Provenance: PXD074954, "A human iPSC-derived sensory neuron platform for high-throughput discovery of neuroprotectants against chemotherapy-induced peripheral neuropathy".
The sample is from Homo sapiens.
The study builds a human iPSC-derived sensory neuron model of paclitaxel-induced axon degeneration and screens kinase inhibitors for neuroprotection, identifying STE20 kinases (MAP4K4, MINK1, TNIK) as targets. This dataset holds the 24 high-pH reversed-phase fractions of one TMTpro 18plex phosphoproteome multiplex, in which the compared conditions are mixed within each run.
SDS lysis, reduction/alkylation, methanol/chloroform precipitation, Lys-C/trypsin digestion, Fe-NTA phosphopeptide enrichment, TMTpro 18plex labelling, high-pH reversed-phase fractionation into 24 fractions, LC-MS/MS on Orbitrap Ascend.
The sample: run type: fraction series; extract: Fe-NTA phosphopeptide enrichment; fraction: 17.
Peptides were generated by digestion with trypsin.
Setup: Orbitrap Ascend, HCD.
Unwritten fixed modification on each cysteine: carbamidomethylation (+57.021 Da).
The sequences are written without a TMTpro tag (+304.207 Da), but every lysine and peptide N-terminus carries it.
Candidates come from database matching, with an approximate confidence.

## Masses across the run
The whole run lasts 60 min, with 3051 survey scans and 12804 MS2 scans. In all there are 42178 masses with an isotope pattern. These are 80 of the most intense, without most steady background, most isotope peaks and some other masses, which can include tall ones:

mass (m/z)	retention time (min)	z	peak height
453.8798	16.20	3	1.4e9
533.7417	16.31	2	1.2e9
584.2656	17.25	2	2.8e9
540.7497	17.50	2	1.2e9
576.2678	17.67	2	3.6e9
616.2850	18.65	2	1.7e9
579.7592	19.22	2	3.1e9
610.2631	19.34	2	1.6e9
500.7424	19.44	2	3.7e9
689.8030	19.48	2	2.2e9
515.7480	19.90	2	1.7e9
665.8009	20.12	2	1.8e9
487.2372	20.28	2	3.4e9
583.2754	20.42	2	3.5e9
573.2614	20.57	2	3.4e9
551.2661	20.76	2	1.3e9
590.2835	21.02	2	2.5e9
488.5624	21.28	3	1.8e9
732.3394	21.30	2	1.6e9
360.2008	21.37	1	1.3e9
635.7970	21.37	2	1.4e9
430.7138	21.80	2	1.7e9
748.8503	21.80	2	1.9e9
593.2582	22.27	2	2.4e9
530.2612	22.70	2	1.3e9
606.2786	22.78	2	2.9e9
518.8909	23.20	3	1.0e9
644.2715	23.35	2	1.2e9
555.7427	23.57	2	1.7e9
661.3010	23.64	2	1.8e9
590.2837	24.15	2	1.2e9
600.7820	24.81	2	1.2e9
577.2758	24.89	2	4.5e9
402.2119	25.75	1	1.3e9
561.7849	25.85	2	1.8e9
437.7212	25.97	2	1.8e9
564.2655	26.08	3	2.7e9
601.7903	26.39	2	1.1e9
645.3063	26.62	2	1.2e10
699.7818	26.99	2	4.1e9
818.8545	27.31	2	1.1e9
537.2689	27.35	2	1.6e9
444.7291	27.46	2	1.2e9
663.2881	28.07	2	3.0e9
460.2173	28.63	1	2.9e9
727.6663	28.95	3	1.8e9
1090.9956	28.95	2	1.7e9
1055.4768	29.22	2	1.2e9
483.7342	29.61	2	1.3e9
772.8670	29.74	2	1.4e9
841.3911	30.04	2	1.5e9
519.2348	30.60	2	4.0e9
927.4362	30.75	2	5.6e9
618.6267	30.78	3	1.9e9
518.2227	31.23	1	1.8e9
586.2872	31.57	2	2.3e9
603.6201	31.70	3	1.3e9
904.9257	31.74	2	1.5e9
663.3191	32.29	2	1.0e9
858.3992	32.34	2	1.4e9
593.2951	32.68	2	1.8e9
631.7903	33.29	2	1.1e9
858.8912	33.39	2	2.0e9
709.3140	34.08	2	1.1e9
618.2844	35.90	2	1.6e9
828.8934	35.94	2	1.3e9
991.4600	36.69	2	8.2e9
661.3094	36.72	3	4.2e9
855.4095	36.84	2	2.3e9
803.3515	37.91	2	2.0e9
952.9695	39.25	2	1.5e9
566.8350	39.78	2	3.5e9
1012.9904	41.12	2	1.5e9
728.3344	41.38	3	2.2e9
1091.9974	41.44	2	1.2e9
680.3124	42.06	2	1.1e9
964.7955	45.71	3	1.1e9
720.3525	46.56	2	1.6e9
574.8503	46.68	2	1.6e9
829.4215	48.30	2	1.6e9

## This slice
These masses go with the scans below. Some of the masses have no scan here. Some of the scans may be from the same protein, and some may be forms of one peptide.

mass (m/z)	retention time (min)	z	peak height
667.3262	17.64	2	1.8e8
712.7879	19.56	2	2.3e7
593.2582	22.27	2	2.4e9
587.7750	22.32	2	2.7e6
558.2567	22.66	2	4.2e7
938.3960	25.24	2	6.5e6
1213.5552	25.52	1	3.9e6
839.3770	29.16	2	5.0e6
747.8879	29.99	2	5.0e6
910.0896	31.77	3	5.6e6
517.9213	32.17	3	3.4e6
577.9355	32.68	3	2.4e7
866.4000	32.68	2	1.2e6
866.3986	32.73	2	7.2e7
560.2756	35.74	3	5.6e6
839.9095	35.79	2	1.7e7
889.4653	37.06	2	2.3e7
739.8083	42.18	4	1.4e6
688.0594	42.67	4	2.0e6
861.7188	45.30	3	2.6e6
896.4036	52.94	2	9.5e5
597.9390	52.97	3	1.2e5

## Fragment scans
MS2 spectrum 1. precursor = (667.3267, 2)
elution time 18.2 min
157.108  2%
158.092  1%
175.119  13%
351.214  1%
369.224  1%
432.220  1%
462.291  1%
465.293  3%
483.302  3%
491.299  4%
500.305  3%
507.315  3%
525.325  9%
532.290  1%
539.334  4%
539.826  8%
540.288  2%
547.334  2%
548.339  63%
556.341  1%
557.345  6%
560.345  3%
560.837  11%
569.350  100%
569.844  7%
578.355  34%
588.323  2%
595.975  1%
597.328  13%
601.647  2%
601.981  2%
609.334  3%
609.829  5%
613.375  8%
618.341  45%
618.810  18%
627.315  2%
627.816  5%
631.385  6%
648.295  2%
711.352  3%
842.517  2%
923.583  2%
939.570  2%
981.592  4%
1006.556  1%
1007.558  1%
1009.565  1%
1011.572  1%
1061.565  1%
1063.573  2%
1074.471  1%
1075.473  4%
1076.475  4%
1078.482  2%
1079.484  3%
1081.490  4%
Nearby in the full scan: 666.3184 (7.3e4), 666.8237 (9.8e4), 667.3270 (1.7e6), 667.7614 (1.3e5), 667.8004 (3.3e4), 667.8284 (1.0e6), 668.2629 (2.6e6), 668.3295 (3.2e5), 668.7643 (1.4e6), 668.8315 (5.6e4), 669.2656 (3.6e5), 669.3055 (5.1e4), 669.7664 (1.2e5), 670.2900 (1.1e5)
Fragment assignments: nothing assigned
Leading candidate: not identified

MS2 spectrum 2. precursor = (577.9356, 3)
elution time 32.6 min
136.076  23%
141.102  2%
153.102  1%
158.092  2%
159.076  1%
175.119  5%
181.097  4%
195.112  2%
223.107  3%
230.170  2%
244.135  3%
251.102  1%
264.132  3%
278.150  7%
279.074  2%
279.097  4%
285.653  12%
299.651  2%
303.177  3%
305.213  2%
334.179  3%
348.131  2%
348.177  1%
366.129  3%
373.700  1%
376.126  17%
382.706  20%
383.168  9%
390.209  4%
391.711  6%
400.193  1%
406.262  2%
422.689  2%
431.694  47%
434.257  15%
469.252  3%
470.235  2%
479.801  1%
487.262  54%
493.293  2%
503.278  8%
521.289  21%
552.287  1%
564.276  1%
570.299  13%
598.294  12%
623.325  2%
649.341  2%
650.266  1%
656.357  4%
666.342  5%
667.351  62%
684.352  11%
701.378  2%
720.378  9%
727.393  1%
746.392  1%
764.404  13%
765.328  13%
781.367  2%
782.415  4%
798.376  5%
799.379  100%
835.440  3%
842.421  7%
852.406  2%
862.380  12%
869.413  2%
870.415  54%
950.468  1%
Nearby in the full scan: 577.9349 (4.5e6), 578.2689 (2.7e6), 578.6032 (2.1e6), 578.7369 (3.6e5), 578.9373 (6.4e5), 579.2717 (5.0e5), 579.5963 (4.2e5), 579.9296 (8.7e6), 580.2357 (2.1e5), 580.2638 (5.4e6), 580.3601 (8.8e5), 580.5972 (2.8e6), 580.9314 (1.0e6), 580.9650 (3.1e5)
Fragment assignments: 175.119 y1+, 303.177 y3+, 390.209 y4+, 487.262 y5+, 244.135 y5++, 765.328 y7+, 383.168 y7++, 862.380 y8+, 431.694 y8++, 434.257 b1+, 521.289 b2+, 684.352 b3+, 799.379 b4+, 870.415 b5+, 158.092 y1-NH3+, 469.252 y5-H2O+, 470.235 y5-NH3+, 570.299 y6-H3PO4+, 650.266 y6-H2O+, 285.653 y6-H3PO4++, 667.351 y7-H3PO4+, 334.179 y7-H3PO4++, 764.404 y8-H3PO4+, 382.706 y8-H3PO4++, 422.689 y8-H2O++, 835.440 y9-H3PO4+, 950.468 y10-H3PO4+, 503.278 b2-H2O+, 666.342 b3-H2O+, 781.367 b4-H2O+, 852.406 b5-H2O+, 406.262 a1+, 493.293 a2+, 656.357 a3+, 842.421 a5+, 195.112 int(PP), 223.107 int(SY-CO), 251.102 int(SY), 279.074 int(PT[Phospho]), 279.097 int(YD), 366.129 int(SYD), 376.126 int(PPT[Phospho]), 136.076 immonium Y, 305.213 whole tag
Leading candidate: ESYDAPPT[Phospho]PSGAR
Est. probability: 99%
Other candidates: none found
Protein: ATPase WRNIP1 (WRNIP1, Q96S55)

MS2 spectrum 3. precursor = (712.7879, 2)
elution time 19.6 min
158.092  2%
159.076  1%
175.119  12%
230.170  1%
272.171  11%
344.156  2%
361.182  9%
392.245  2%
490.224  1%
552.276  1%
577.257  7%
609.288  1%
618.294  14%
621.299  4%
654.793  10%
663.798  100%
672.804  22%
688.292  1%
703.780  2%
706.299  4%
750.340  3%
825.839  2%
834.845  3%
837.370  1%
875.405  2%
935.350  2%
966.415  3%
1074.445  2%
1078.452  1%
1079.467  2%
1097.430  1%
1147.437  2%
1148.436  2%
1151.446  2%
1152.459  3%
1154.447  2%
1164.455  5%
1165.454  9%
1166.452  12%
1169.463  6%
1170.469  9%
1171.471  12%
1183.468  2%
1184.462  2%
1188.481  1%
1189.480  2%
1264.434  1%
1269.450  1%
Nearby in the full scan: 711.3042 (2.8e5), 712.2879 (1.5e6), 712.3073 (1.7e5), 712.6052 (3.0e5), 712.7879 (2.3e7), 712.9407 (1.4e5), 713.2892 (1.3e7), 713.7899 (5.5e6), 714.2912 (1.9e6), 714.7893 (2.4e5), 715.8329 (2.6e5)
Fragment assignments: 175.119 y1+, 361.182 y3+, 490.224 y4+, 577.257 y5+, 706.299 y6+, 392.245 b1+, 552.276 b2+, 935.350 b5+, 158.092 y1-NH3+, 344.156 y3-NH3+, 688.292 y6-H2O+, 621.299 b3-H3PO4+, 750.340 b4-H3PO4+, 837.370 b5-H3PO4+, 966.415 b6-H3PO4+, 663.798 precursor-H3PO4++, 703.780 precursor-H2O++
Leading candidate: SCS[Phospho]ESEGER
Est. probability: 99%
Other candidates: none found
Protein: Bromodomain and PHD finger-containing protein 3 (BRPF3, Q9ULD4)

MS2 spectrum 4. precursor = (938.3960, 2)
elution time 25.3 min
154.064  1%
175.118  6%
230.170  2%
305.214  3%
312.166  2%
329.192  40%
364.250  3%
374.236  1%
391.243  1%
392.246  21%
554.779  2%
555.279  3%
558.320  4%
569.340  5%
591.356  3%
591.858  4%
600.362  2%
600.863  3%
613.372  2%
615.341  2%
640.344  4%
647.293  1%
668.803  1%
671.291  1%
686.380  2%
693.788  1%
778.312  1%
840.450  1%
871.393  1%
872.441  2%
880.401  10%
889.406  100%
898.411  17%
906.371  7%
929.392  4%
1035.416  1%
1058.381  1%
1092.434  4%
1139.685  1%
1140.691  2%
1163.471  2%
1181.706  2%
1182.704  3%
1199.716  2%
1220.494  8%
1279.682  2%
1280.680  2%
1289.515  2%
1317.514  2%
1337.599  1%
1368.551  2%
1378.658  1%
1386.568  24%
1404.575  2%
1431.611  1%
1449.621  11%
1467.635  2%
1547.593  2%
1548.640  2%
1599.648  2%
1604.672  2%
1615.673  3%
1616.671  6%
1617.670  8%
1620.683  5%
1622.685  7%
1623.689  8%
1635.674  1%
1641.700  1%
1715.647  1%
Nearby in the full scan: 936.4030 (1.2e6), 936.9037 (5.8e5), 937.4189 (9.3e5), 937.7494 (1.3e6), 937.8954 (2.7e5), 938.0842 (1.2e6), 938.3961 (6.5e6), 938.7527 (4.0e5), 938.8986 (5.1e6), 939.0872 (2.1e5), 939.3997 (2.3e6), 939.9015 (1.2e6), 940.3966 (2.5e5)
Fragment assignments: 175.118 y1+, 329.192 y3+, 778.312 y7+, 906.371 y9+, 1035.416 y10+, 1092.434 y11+, 1163.471 y12+, 1220.494 y13+, 392.246 b1+, 1547.593 b13+, 312.166 y3-NH3+, 1289.515 y14-H3PO4+, 1386.568 y15-H3PO4+, 693.788 y15-H3PO4++, 558.320 b3-H3PO4+, 615.341 b4-H3PO4+, 686.380 b5-H3PO4+, 872.441 b7-H3PO4+, 1449.621 b13-H3PO4+, 364.250 a1+, 889.406 precursor-H3PO4++, 929.392 precursor-H2O++, 305.214 whole tag
Leading candidate: SPS[Phospho]GAGEGASCSDGPR
Est. probability: 95%
Other candidates: none found
Protein: G protein-regulated inducer of neurite outgrowth 1 (GPRIN1, Q7Z2K8)

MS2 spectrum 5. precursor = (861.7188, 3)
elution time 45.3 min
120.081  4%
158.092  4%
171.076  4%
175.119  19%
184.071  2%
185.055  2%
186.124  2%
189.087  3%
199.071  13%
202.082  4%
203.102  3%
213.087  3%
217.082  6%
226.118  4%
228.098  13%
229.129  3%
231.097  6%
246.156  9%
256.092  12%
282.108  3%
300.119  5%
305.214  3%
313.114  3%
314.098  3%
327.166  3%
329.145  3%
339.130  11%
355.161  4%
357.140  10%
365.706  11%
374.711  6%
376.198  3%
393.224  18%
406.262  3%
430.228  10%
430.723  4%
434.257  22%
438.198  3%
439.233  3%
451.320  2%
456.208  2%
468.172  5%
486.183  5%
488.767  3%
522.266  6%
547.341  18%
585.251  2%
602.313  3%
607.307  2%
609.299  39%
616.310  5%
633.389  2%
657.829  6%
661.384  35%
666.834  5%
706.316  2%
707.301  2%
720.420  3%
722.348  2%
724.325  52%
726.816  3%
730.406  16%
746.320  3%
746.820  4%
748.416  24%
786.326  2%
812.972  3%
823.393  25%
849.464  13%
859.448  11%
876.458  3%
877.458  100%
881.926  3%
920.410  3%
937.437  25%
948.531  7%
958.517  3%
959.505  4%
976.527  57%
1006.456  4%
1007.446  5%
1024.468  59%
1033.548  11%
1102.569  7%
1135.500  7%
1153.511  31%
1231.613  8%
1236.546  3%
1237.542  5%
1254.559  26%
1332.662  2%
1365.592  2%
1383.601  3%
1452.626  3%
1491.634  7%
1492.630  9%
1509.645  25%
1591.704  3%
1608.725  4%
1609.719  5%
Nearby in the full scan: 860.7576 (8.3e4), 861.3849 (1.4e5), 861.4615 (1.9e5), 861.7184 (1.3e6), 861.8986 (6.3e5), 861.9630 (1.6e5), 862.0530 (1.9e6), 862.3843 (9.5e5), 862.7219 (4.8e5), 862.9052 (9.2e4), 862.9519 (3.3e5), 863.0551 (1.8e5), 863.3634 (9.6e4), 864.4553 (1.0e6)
Fragment assignments: 175.119 y1+, 246.156 y2+, 393.224 y3+, 522.266 y4+, 609.299 y5+, 724.325 y6+, 823.393 y7+, 937.437 y8+, 1024.468 y9+, 1153.511 y10+, 1254.559 y11+, 1383.601 y12+, 434.257 b1+, 547.341 b2+, 661.384 b3+, 748.416 b4+, 877.458 b5+, 976.527 b6+, 1033.548 b7+, 158.092 y1-NH3+, 229.129 y2-NH3+, 376.198 y3-NH3+, 706.316 y6-H2O+, 707.301 y6-NH3+, 920.410 y8-NH3+, 1006.456 y9-H2O+, 1007.446 y9-NH3+, 1135.500 y10-H2O+, 1236.546 y11-H2O+, 1237.542 y11-NH3+, 1365.592 y12-H2O+, 1452.626 y13-H3PO4+, 726.816 y13-H3PO4++, 1509.645 y14-H3PO4+, 1608.725 y15-H3PO4+, 730.406 b4-H2O+, 859.448 b5-H2O+, 958.517 b6-H2O+, 959.505 b6-NH3+, 1102.569 b8-H3PO4+, 1231.613 b9-H3PO4+, 1332.662 b10-H3PO4+, 406.262 a1+, 633.389 a3+, 720.420 a4+, 849.464 a5+, 948.531 a6+, 184.071 int(NS-H2O), 189.087 int(SE-CO), 199.071 int(SE-H2O), 202.082 int(NS), 203.102 int(ET-CO), 213.087 int(ET-H2O), 217.082 int(SE), 231.097 int(ET), 329.145 int(NVD), 120.081 immonium F, 305.214 whole tag, 1609.719 y15-H3PO4+ isotope
Leading candidate: ELNSEVGS[Phospho]ETESNVDSEFAR
Est. probability: 99%
Other candidates: none found
Protein: Dystrobrevin alpha (DTNA, Q9Y4J8)

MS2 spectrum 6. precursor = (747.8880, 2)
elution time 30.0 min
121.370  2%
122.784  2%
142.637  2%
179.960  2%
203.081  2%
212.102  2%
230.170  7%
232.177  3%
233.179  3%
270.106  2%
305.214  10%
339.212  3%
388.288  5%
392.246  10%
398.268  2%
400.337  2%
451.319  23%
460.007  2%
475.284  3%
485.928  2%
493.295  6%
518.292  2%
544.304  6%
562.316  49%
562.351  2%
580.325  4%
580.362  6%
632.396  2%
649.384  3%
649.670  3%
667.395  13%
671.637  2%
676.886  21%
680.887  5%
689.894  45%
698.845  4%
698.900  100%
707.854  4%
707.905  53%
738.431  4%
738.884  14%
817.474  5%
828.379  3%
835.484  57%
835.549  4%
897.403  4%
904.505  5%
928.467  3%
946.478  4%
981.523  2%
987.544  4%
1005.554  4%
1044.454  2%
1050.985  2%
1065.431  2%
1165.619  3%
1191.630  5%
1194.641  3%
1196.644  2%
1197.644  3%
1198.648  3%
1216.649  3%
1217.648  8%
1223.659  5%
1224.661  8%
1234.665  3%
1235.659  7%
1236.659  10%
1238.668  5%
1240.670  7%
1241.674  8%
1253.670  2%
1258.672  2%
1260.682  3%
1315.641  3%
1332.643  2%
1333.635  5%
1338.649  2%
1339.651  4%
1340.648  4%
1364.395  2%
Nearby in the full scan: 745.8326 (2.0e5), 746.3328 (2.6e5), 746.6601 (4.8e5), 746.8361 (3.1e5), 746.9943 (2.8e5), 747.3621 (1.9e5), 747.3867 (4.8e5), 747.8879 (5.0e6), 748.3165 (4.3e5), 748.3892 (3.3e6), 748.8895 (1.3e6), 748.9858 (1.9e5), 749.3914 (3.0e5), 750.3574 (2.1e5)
Fragment assignments: 451.319 y1+, 580.362 y2+, 667.395 y3+, 738.431 y4+, 835.484 y5+, 392.246 b1+, 493.295 b2+, 828.379 b5+, 1044.454 b7+, 562.351 y2-H2O+, 649.384 y3-H2O+, 817.474 y5-H2O+, 904.505 y6-H3PO4+, 1005.554 y7-H3PO4+, 475.284 b2-H2O+, 562.316 b3-H3PO4+, 897.403 b6-H2O+, 946.478 b7-H3PO4+, 698.900 precursor-H3PO4++, 738.884 precursor-H2O++, 305.214 whole tag
Leading candidate: STS[Phospho]PASEK
Est. probability: 99%
Other candidates: none found
Protein: MYND-type zinc finger-containing chromatin reader ZMYND8 (ZMYND8, Q9ULU4)

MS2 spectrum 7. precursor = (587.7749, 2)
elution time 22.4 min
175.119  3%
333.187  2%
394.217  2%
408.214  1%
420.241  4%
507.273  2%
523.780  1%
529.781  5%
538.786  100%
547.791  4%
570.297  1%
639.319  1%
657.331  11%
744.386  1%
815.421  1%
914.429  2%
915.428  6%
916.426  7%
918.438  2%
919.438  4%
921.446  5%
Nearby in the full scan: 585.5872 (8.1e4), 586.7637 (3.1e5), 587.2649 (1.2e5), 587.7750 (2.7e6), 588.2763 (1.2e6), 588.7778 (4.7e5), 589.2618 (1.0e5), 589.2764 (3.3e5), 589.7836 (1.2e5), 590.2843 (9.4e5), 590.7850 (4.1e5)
Fragment assignments: 175.119 y1+, 333.187 y3+, 420.241 b1+, 507.273 b2+, 570.297 y6-H3PO4+, 657.331 y7-H3PO4+, 744.386 b5-H3PO4+, 815.421 b6-H3PO4+, 538.786 precursor-H3PO4++
Leading candidate: DSPAS[Phospho]ASR
Est. probability: 95%
Other candidates: none found
Protein: Serine/threonine-protein kinase Nek4 (NEK4, P51957) (or a close relative)

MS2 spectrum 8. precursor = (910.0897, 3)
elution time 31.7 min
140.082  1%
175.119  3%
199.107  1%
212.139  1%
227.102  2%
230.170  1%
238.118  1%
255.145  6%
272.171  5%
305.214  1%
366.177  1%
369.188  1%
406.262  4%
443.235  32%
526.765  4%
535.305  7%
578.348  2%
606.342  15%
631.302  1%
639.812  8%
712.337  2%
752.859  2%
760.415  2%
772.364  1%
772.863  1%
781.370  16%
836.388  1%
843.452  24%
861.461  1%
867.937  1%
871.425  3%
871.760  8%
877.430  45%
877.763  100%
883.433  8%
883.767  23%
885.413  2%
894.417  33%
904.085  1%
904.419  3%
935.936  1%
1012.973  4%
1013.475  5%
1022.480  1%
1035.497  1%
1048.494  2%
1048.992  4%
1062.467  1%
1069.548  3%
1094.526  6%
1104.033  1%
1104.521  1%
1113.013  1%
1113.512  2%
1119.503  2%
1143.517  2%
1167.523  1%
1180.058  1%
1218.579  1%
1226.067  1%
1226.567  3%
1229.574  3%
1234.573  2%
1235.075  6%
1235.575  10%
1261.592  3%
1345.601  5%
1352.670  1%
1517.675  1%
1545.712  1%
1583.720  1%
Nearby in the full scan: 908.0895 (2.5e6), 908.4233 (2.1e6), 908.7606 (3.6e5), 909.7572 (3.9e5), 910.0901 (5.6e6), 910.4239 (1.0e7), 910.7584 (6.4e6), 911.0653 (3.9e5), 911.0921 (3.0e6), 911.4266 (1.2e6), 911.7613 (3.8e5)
Fragment assignments: 175.119 y1+, 272.171 y2+, 443.235 y4+, 712.337 y7+, 526.765 y10++, 639.812 y12++, 752.859 y14++, 781.370 y15++, 894.417 y17++, 406.262 b1+, 535.305 b2+, 606.342 b3+, 760.415 b5+, 1167.523 b8+, 1143.517 b19++, 255.145 y2-NH3+, 369.188 y3-NH3+, 1035.497 y10-NH3+, 1261.592 y12-NH3+, 631.302 y12-NH3++, 772.364 y15-H2O++, 772.863 y15-NH3++, 885.413 y17-H2O++, 935.936 y18-H3PO4++, 1012.973 y20-H3PO4++, 1113.013 y22-H3PO4++, 843.452 b6-H3PO4+, 1069.548 b8-H3PO4+, 1352.670 b11-H3PO4+, 867.937 b14-H3PO4++, 1048.494 b17-H2O++, 1094.526 b19-H3PO4++, 1180.058 b21-H3PO4++, 578.348 a3+, 877.430 precursor-H3PO4+++, 904.085 precursor-H2O+++, 904.419 precursor-NH3+++, 199.107 int(PE-CO), 227.102 int(PE), 305.214 whole tag, 877.763 precursor-H3PO4+++ isotope, 1013.475 y20-H3PO4++ isotope, 1048.992 b17-H2O++ isotope, 1113.512 y22-H3PO4++ isotope
Leading candidate: TEAPGT[Phospho]PEGPEPERPSPGDGNPR
Est. probability: 99%
Other candidates: none found
Protein: Solute carrier family 12 member 7 (SLC12A7, Q9Y666)

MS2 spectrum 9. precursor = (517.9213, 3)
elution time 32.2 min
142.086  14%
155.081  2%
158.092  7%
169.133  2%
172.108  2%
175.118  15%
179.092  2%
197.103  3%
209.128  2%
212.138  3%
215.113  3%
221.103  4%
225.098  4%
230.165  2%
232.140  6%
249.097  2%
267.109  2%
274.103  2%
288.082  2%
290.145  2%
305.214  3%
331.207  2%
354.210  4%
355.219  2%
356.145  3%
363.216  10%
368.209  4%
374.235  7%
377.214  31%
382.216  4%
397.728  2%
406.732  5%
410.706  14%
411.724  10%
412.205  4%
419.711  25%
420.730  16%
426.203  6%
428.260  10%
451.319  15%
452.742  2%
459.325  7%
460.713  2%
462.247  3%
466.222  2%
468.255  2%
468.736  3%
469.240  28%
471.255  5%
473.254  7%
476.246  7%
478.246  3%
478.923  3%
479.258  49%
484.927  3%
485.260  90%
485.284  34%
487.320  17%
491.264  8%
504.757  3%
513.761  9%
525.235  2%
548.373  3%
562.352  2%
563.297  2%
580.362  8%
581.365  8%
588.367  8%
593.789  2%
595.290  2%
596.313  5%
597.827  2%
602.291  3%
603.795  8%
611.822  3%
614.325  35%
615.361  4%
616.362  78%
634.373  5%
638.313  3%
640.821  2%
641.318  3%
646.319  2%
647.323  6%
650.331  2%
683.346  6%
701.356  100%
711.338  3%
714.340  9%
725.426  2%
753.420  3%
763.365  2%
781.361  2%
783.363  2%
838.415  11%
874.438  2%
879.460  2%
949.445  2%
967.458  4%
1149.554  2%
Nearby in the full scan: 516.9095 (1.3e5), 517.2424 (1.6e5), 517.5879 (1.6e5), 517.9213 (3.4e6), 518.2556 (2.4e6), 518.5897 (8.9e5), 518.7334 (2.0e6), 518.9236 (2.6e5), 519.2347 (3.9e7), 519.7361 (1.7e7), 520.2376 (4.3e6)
Fragment assignments: 175.118 y1+, 232.140 y2+, 331.207 y3+, 428.260 y4+, 485.284 y5+, 614.325 y6+, 701.356 y7+, 838.415 y8+, 419.711 y8++, 967.458 y9+, 714.340 b3+, 426.203 b4++, 158.092 y1-NH3+, 215.113 y2-NH3+, 468.255 y5-NH3+, 596.313 y6-H2O+, 683.346 y7-H2O+, 410.706 y8-H2O++, 949.445 y9-H2O+, 487.320 b2-H3PO4+, 616.362 b3-H3PO4+, 753.420 b4-H3PO4+, 377.214 b4-H3PO4++, 420.730 b5-H3PO4++, 460.713 b5-H2O++, 525.235 b6-H2O++, 513.761 b7-H3PO4++, 611.822 b9-H3PO4++, 485.260 precursor-H3PO4+++, 155.081 int(GP), 197.103 int(HS-CO), 225.098 int(HS), 249.097 int(EH-H2O), 267.109 int(EH), 274.103 int(SEG), 305.214 whole tag
Leading candidate: S[Phospho]LEHSEGPVGR
Est. probability: 99%
Other candidates: none found
Protein: Solute carrier family 38 member 10 (SLC38A10, Q9HBR0)

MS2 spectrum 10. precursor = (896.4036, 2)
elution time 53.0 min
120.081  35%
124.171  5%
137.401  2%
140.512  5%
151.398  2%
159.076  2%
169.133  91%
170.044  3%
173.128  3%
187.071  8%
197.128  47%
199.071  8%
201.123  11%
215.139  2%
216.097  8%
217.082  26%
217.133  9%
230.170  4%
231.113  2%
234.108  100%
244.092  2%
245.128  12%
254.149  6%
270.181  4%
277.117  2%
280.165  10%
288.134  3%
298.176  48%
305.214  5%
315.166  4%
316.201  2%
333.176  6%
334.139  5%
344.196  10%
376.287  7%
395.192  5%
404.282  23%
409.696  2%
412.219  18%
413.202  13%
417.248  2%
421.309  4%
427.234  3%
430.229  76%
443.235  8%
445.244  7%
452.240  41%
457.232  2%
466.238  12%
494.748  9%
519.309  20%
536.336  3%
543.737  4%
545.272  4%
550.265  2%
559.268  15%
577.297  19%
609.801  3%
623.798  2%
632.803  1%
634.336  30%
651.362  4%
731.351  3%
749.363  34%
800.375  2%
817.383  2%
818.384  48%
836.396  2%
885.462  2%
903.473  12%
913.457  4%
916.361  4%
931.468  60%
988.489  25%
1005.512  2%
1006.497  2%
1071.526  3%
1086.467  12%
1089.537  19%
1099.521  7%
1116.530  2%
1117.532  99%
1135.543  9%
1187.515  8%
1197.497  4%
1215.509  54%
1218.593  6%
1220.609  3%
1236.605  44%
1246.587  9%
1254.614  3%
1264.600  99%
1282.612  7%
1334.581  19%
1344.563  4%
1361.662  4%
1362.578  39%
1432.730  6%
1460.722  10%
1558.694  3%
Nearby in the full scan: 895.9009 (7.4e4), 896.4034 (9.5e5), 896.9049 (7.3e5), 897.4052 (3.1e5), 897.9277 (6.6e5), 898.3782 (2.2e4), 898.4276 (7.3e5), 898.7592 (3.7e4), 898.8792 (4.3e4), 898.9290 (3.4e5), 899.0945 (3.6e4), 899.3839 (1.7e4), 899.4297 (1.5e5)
Fragment assignments: 234.108 y2+, 333.176 y3+, 430.229 y4+, 577.297 y5+, 404.282 b1+, 519.309 b2+, 634.336 b3+, 749.363 b4+, 916.361 b5+, 1086.467 b7+, 1215.509 b8+, 1362.578 b9+, 1558.694 b11+, 216.097 y2-H2O+, 217.082 y2-NH3+, 315.166 y3-H2O+, 412.219 y4-H2O+, 413.202 y4-NH3+, 731.351 b4-H2O+, 818.384 b5-H3PO4+, 931.468 b6-H3PO4+, 988.489 b7-H3PO4+, 1117.532 b8-H3PO4+, 1197.497 b8-H2O+, 1264.600 b9-H3PO4+, 1344.563 b9-H2O+, 1361.662 b10-H3PO4+, 1460.722 b11-H3PO4+, 376.287 a1+, 1187.515 a8+, 1334.581 a9+, 159.076 int(GE-CO), 169.133 int(PV-CO), 173.128 int(VT-CO), 187.071 int(GE), 197.128 int(PV), 201.123 int(VT), 217.133 int(FP-CO), 245.128 int(FP), 277.117 int(EF), 280.165 int(PVT-H2O), 298.176 int(PVT), 334.139 int(GEF), 344.196 int(FPV), 445.244 int(FPVT), 120.081 immonium F, 305.214 whole tag
Leading candidate: VDDDS[Phospho]LGEFPVTN
Est. probability: 99%
Other candidates: none found
Protein: Zinc finger protein ubi-d4 (DPF2, Q92785)

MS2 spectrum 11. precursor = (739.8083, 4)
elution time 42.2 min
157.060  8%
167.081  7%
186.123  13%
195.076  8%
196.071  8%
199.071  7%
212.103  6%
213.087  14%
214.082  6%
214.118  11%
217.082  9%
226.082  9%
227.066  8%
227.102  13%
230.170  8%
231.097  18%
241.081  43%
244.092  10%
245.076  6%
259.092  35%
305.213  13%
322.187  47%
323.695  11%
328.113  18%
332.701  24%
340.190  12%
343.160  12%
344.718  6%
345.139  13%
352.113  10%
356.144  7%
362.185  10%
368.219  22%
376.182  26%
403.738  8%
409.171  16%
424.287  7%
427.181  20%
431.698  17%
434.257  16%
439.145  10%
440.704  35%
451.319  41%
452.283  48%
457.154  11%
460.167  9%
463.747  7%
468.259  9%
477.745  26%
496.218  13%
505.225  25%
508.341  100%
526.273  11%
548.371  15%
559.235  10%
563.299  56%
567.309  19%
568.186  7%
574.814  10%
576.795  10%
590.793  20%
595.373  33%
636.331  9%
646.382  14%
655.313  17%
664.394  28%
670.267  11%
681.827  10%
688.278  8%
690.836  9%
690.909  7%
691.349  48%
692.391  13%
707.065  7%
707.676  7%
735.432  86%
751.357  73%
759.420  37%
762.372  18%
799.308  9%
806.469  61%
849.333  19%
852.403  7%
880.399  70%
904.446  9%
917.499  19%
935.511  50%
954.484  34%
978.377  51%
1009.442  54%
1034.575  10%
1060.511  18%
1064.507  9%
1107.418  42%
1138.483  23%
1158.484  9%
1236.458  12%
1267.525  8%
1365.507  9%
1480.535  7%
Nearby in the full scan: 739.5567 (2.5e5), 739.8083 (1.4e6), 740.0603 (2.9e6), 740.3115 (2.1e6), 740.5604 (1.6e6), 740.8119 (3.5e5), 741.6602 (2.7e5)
Fragment assignments: 451.319 y1+, 508.341 y2+, 595.373 y3+, 762.372 y4+, 904.446 y6+, 452.283 b1+, 567.309 b2+, 849.333 b4+, 978.377 b5+, 1107.418 b6+, 1236.458 b7+, 1365.507 b8+, 1480.535 b9+, 664.394 y4-H3PO4+, 332.701 y4-H3PO4++, 735.432 y5-H3PO4+, 368.219 y5-H3PO4++, 806.469 y6-H3PO4+, 403.738 y6-H3PO4++, 935.511 y7-H3PO4+, 468.259 y7-H3PO4++, 1034.575 y8-H3PO4+, 574.814 y9-H3PO4++, 636.331 b3-H3PO4+, 751.357 b4-H3PO4+, 880.399 b5-H3PO4+, 1009.442 b6-H3PO4+, 1138.483 b7-H3PO4+, 1267.525 b8-H3PO4+, 424.287 a1+, 186.123 int(NV-CO), 199.071 int(DT-H2O), 213.087 int(TE-H2O), 214.118 int(NV), 217.082 int(DT), 226.082 int(EN-H2O), 227.066 int(DE-H2O), 231.097 int(TE), 241.081 int(EE-H2O), 244.092 int(EN), 245.076 int(DE), 259.092 int(EE), 343.160 int(ENV), 345.139 int(TEN), 460.167 int(DTEN), 305.213 whole tag
Leading candidate: FDS[Phospho]DEEEEDTENVEAAS[Phospho]SGK
Est. probability: 98%
Other candidates: none found
Protein: Arginine/serine-rich protein PNISR (PNISR, Q8TF01)

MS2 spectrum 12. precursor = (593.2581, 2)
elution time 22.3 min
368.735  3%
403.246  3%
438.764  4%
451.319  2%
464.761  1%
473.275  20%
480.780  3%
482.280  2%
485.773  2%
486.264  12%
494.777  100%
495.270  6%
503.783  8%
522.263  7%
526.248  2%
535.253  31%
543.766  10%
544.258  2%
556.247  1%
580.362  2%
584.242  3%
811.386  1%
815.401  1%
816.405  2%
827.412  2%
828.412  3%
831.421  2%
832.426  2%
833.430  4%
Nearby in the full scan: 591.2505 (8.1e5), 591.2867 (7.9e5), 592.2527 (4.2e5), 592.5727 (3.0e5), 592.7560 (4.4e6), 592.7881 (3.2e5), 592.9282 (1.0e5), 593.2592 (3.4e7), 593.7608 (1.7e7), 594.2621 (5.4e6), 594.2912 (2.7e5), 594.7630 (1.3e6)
Fragment assignments: nothing assigned
Leading candidate: no peptide assigned

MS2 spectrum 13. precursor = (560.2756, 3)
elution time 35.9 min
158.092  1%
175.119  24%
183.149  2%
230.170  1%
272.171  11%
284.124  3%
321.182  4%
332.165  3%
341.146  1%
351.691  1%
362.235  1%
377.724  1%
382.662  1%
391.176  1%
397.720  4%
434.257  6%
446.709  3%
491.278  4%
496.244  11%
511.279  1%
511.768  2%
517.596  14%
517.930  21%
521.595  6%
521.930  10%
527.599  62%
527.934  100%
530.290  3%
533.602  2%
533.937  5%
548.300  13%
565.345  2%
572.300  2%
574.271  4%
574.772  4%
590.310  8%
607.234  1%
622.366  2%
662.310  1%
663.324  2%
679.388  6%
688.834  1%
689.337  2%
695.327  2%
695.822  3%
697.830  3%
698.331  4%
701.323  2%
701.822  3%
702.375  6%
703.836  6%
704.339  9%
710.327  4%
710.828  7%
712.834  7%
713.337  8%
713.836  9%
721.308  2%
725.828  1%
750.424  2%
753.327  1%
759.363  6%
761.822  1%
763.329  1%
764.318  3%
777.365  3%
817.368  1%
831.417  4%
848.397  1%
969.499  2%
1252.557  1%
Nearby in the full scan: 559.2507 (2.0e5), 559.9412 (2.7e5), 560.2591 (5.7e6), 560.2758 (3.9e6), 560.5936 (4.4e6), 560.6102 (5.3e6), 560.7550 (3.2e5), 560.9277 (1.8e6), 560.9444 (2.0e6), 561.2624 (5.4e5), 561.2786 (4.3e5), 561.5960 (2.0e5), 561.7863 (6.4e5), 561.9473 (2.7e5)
Fragment assignments: 175.119 y1+, 272.171 y2+, 663.324 y5+, 332.165 y5++, 777.365 y7+, 848.397 y8+, 362.235 b1+, 491.278 b2+, 548.300 b3+, 702.375 b5+, 831.417 b6+, 158.092 y1-NH3+, 565.345 y5-H3PO4+, 622.366 y6-H3PO4+, 679.388 y7-H3PO4+, 750.424 y8-H3PO4+, 530.290 b3-H2O+, 284.124 int(EGP), 341.146 int(EGPG)
Leading candidate: GEGPGEAGGPLT[Phospho]PR
Est. probability: 99%
Other candidates: none found
Protein: ETS domain-containing transcription factor ERF (ERF, P50548)

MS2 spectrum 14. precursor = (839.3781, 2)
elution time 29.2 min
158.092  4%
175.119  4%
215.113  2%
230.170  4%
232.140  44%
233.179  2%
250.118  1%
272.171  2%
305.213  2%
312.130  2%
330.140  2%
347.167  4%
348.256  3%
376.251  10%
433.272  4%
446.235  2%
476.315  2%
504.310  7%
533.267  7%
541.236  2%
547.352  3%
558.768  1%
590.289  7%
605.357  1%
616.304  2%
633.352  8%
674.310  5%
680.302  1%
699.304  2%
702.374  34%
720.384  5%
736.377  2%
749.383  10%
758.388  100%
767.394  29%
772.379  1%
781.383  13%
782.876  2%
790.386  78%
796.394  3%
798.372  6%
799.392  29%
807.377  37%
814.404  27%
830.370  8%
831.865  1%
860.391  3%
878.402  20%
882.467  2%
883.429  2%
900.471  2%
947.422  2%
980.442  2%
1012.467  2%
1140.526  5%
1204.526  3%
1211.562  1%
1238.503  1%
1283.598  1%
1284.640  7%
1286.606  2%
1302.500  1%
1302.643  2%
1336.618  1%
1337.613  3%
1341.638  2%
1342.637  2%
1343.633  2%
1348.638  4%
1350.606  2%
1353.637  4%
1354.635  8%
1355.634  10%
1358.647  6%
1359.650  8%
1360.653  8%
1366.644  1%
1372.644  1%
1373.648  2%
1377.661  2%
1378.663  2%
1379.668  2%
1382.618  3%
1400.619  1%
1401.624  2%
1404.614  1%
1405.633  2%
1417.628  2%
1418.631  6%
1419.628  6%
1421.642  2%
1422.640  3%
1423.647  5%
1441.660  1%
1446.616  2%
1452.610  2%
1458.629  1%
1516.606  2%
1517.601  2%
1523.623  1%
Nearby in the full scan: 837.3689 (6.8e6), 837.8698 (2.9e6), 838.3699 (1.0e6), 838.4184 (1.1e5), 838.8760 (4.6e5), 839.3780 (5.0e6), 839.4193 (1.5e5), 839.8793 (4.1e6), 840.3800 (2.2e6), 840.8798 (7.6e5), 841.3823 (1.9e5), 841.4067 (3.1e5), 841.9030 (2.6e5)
Fragment assignments: 175.119 y1+, 232.140 y2+, 347.167 y3+, 446.235 y4+, 533.267 y5+, 680.302 y6+, 878.402 y8+, 1302.500 y12+, 376.251 b1+, 433.272 b2+, 504.310 b3+, 633.352 b4+, 1446.616 b11+, 158.092 y1-NH3+, 215.113 y2-NH3+, 330.140 y3-NH3+, 616.304 y6-CH4SO+, 814.404 y8-CH4SO+, 860.391 y8-H2O+, 947.422 y9-H3PO4+, 1204.526 y12-H3PO4+, 1238.503 y12-CH4SO+, 702.374 b5-H3PO4+, 900.471 b7-H3PO4+, 980.442 b7-H2O+, 1348.638 b11-H3PO4+, 1382.618 b11-CH4SO+, 348.256 a1+, 476.315 a3+, 605.357 a4+, 790.386 precursor-H3PO4++, 807.377 precursor-CH4SO++, 830.370 precursor-H2O++, 305.213 whole tag
Leading candidate: AGAES[Phospho]PTM[Oxidation]SVDGR
Est. probability: 99%
Other candidates: none found
Protein: Zinc finger protein 217 (ZNF217, O75362)

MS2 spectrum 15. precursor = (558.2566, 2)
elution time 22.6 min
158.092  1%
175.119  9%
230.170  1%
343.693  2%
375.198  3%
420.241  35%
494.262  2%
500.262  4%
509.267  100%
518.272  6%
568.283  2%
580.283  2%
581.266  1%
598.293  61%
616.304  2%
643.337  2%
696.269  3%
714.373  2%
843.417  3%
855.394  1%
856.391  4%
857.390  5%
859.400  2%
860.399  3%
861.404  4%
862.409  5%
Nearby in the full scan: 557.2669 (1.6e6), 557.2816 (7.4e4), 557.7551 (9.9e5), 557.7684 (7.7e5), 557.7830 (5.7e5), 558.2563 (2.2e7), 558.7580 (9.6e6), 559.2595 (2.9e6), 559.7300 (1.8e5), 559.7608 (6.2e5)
Fragment assignments: 175.119 y1+, 375.198 y3+, 696.269 y6+, 420.241 b1+, 158.092 y1-NH3+, 598.293 y6-H3PO4+, 643.337 b4-H3PO4+, 714.373 b5-H3PO4+, 843.417 b6-H3PO4+, 509.267 precursor-H3PO4++
Leading candidate: DPGS[Phospho]AER
Est. probability: 99%
Other candidates: none found
Protein: MYND-type zinc finger-containing chromatin reader ZMYND8 (ZMYND8, Q9ULU4)

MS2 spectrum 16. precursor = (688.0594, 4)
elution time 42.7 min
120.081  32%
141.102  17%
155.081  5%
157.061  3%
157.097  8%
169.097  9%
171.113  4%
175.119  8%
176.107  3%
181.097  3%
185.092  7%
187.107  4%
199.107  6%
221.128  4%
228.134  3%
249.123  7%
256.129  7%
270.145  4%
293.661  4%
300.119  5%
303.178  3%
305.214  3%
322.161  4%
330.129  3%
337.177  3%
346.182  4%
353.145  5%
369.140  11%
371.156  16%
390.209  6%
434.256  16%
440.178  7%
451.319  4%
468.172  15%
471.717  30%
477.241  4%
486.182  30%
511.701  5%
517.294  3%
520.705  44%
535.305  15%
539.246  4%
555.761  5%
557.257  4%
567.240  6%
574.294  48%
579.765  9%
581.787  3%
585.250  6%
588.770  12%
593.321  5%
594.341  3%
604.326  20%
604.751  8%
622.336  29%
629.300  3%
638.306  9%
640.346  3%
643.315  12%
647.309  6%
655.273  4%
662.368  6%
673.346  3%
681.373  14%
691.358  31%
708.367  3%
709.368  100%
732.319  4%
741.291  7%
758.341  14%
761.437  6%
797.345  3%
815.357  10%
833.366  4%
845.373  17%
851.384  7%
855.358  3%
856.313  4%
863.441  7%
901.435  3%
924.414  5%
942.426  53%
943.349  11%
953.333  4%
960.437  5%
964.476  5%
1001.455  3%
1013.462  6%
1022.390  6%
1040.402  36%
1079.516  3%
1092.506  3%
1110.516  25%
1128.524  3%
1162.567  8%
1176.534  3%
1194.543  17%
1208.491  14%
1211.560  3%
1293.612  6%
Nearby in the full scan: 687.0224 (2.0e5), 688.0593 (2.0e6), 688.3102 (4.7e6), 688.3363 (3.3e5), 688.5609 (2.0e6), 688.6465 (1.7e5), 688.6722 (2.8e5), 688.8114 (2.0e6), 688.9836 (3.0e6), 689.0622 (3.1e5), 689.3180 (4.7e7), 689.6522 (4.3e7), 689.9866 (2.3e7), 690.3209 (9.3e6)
Fragment assignments: 175.119 y1+, 303.178 y2+, 390.209 y3+, 477.241 y4+, 574.294 y5+, 741.291 y6+, 856.313 y7+, 943.349 y8+, 1040.402 y9+, 520.705 y9++, 1208.491 y11+, 604.751 y11++, 655.273 y12++, 434.256 b1+, 535.305 b2+, 622.336 b3+, 709.368 b4+, 863.441 b6+, 1079.516 b8+, 1194.543 b9+, 1293.612 b10+, 643.315 y6-H3PO4+, 322.161 y6-H3PO4++, 758.341 y7-H3PO4+, 845.373 y8-H3PO4+, 942.426 y9-H3PO4+, 1022.390 y9-H2O+, 471.717 y9-H3PO4++, 511.701 y9-H2O++, 1013.462 y10-H3PO4+, 1110.516 y11-H3PO4+, 555.761 y11-H3PO4++, 1211.560 y12-H3PO4+, 517.294 b2-H2O+, 604.326 b3-H2O+, 691.358 b4-H2O+, 1176.534 b9-H2O+, 594.341 a3+, 681.373 a4+, 141.102 int(PA-CO), 155.081 int(PG), 157.097 int(SP-CO), 169.097 int(PA), 171.113 int(TP-CO), 181.097 int(TP-H2O), 185.092 int(SP), 199.107 int(TP), 221.128 int(FT-CO), 249.123 int(FT), 256.129 int(PGT), 270.145 int(TPA), 300.119 int(PSD), 330.129 int(DDV), 371.156 int(PGTD), 486.182 int(PGTDD), 585.250 int(PGTDDV), 120.081 immonium F, 305.214 whole tag
Leading candidate: ETSSPGTDDVFTPAPSDS[Phospho]PSSQR
Est. probability: 99%
Other candidates: none found
Protein: Sodium/hydrogen exchanger 1 (SLC9A1, P19634)

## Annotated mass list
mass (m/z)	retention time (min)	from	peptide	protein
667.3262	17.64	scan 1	no label	-
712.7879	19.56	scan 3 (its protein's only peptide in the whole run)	SCS[Phospho]ESEGER	BRPF3 (rests on one peptide)
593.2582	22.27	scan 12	no label	-
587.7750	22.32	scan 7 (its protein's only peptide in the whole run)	DSPAS[Phospho]ASR	NEK4 (or a close relative) (rests on one peptide)
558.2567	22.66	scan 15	DPGS[Phospho]AER	ZMYND8
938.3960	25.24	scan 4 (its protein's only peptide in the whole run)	SPS[Phospho]GAGEGASCSDGPR	GPRIN1 (rests on one peptide)
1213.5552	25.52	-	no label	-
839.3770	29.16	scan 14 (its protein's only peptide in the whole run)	AGAES[Phospho]PTM[Oxidation]SVDGR	ZNF217 (rests on one peptide)
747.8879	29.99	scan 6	STS[Phospho]PASEK	ZMYND8
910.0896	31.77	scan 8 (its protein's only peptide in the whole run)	TEAPGT[Phospho]PEGPEPERPSPGDGNPR	SLC12A7 (rests on one peptide)
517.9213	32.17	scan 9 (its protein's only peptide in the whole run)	S[Phospho]LEHSEGPVGR	SLC38A10 (rests on one peptide)
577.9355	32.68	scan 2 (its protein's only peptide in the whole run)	ESYDAPPT[Phospho]PSGAR	WRNIP1 (rests on one peptide)
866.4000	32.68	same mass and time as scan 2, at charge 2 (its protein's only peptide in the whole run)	ESYDAPPT[Phospho]PSGAR	WRNIP1 (rests on one peptide)
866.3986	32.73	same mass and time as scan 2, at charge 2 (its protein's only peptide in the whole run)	ESYDAPPT[Phospho]PSGAR	WRNIP1 (rests on one peptide)
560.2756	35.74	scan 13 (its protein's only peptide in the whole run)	GEGPGEAGGPLT[Phospho]PR	ERF (rests on one peptide)
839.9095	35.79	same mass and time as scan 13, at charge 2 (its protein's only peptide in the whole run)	GEGPGEAGGPLT[Phospho]PR	ERF (rests on one peptide)
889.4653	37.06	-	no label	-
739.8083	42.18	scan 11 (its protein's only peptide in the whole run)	FDS[Phospho]DEEEEDTENVEAAS[Phospho]SGK	PNISR (rests on one peptide)
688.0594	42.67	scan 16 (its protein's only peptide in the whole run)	ETSSPGTDDVFTPAPSDS[Phospho]PSSQR	SLC9A1 (rests on one peptide)
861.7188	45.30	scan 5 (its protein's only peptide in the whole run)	ELNSEVGS[Phospho]ETESNVDSEFAR	DTNA (rests on one peptide)
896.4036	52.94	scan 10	VDDDS[Phospho]LGEFPVTN	DPF2
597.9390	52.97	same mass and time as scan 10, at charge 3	VDDDS[Phospho]LGEFPVTN	DPF2

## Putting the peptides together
- Scans 6 and 15: 2 peptides of MYND-type zinc finger-containing chromatin reader ZMYND8 (ZMYND8, Q9ULU4). These scans cover residues 9-15 and 650-657 of its 1186 residues.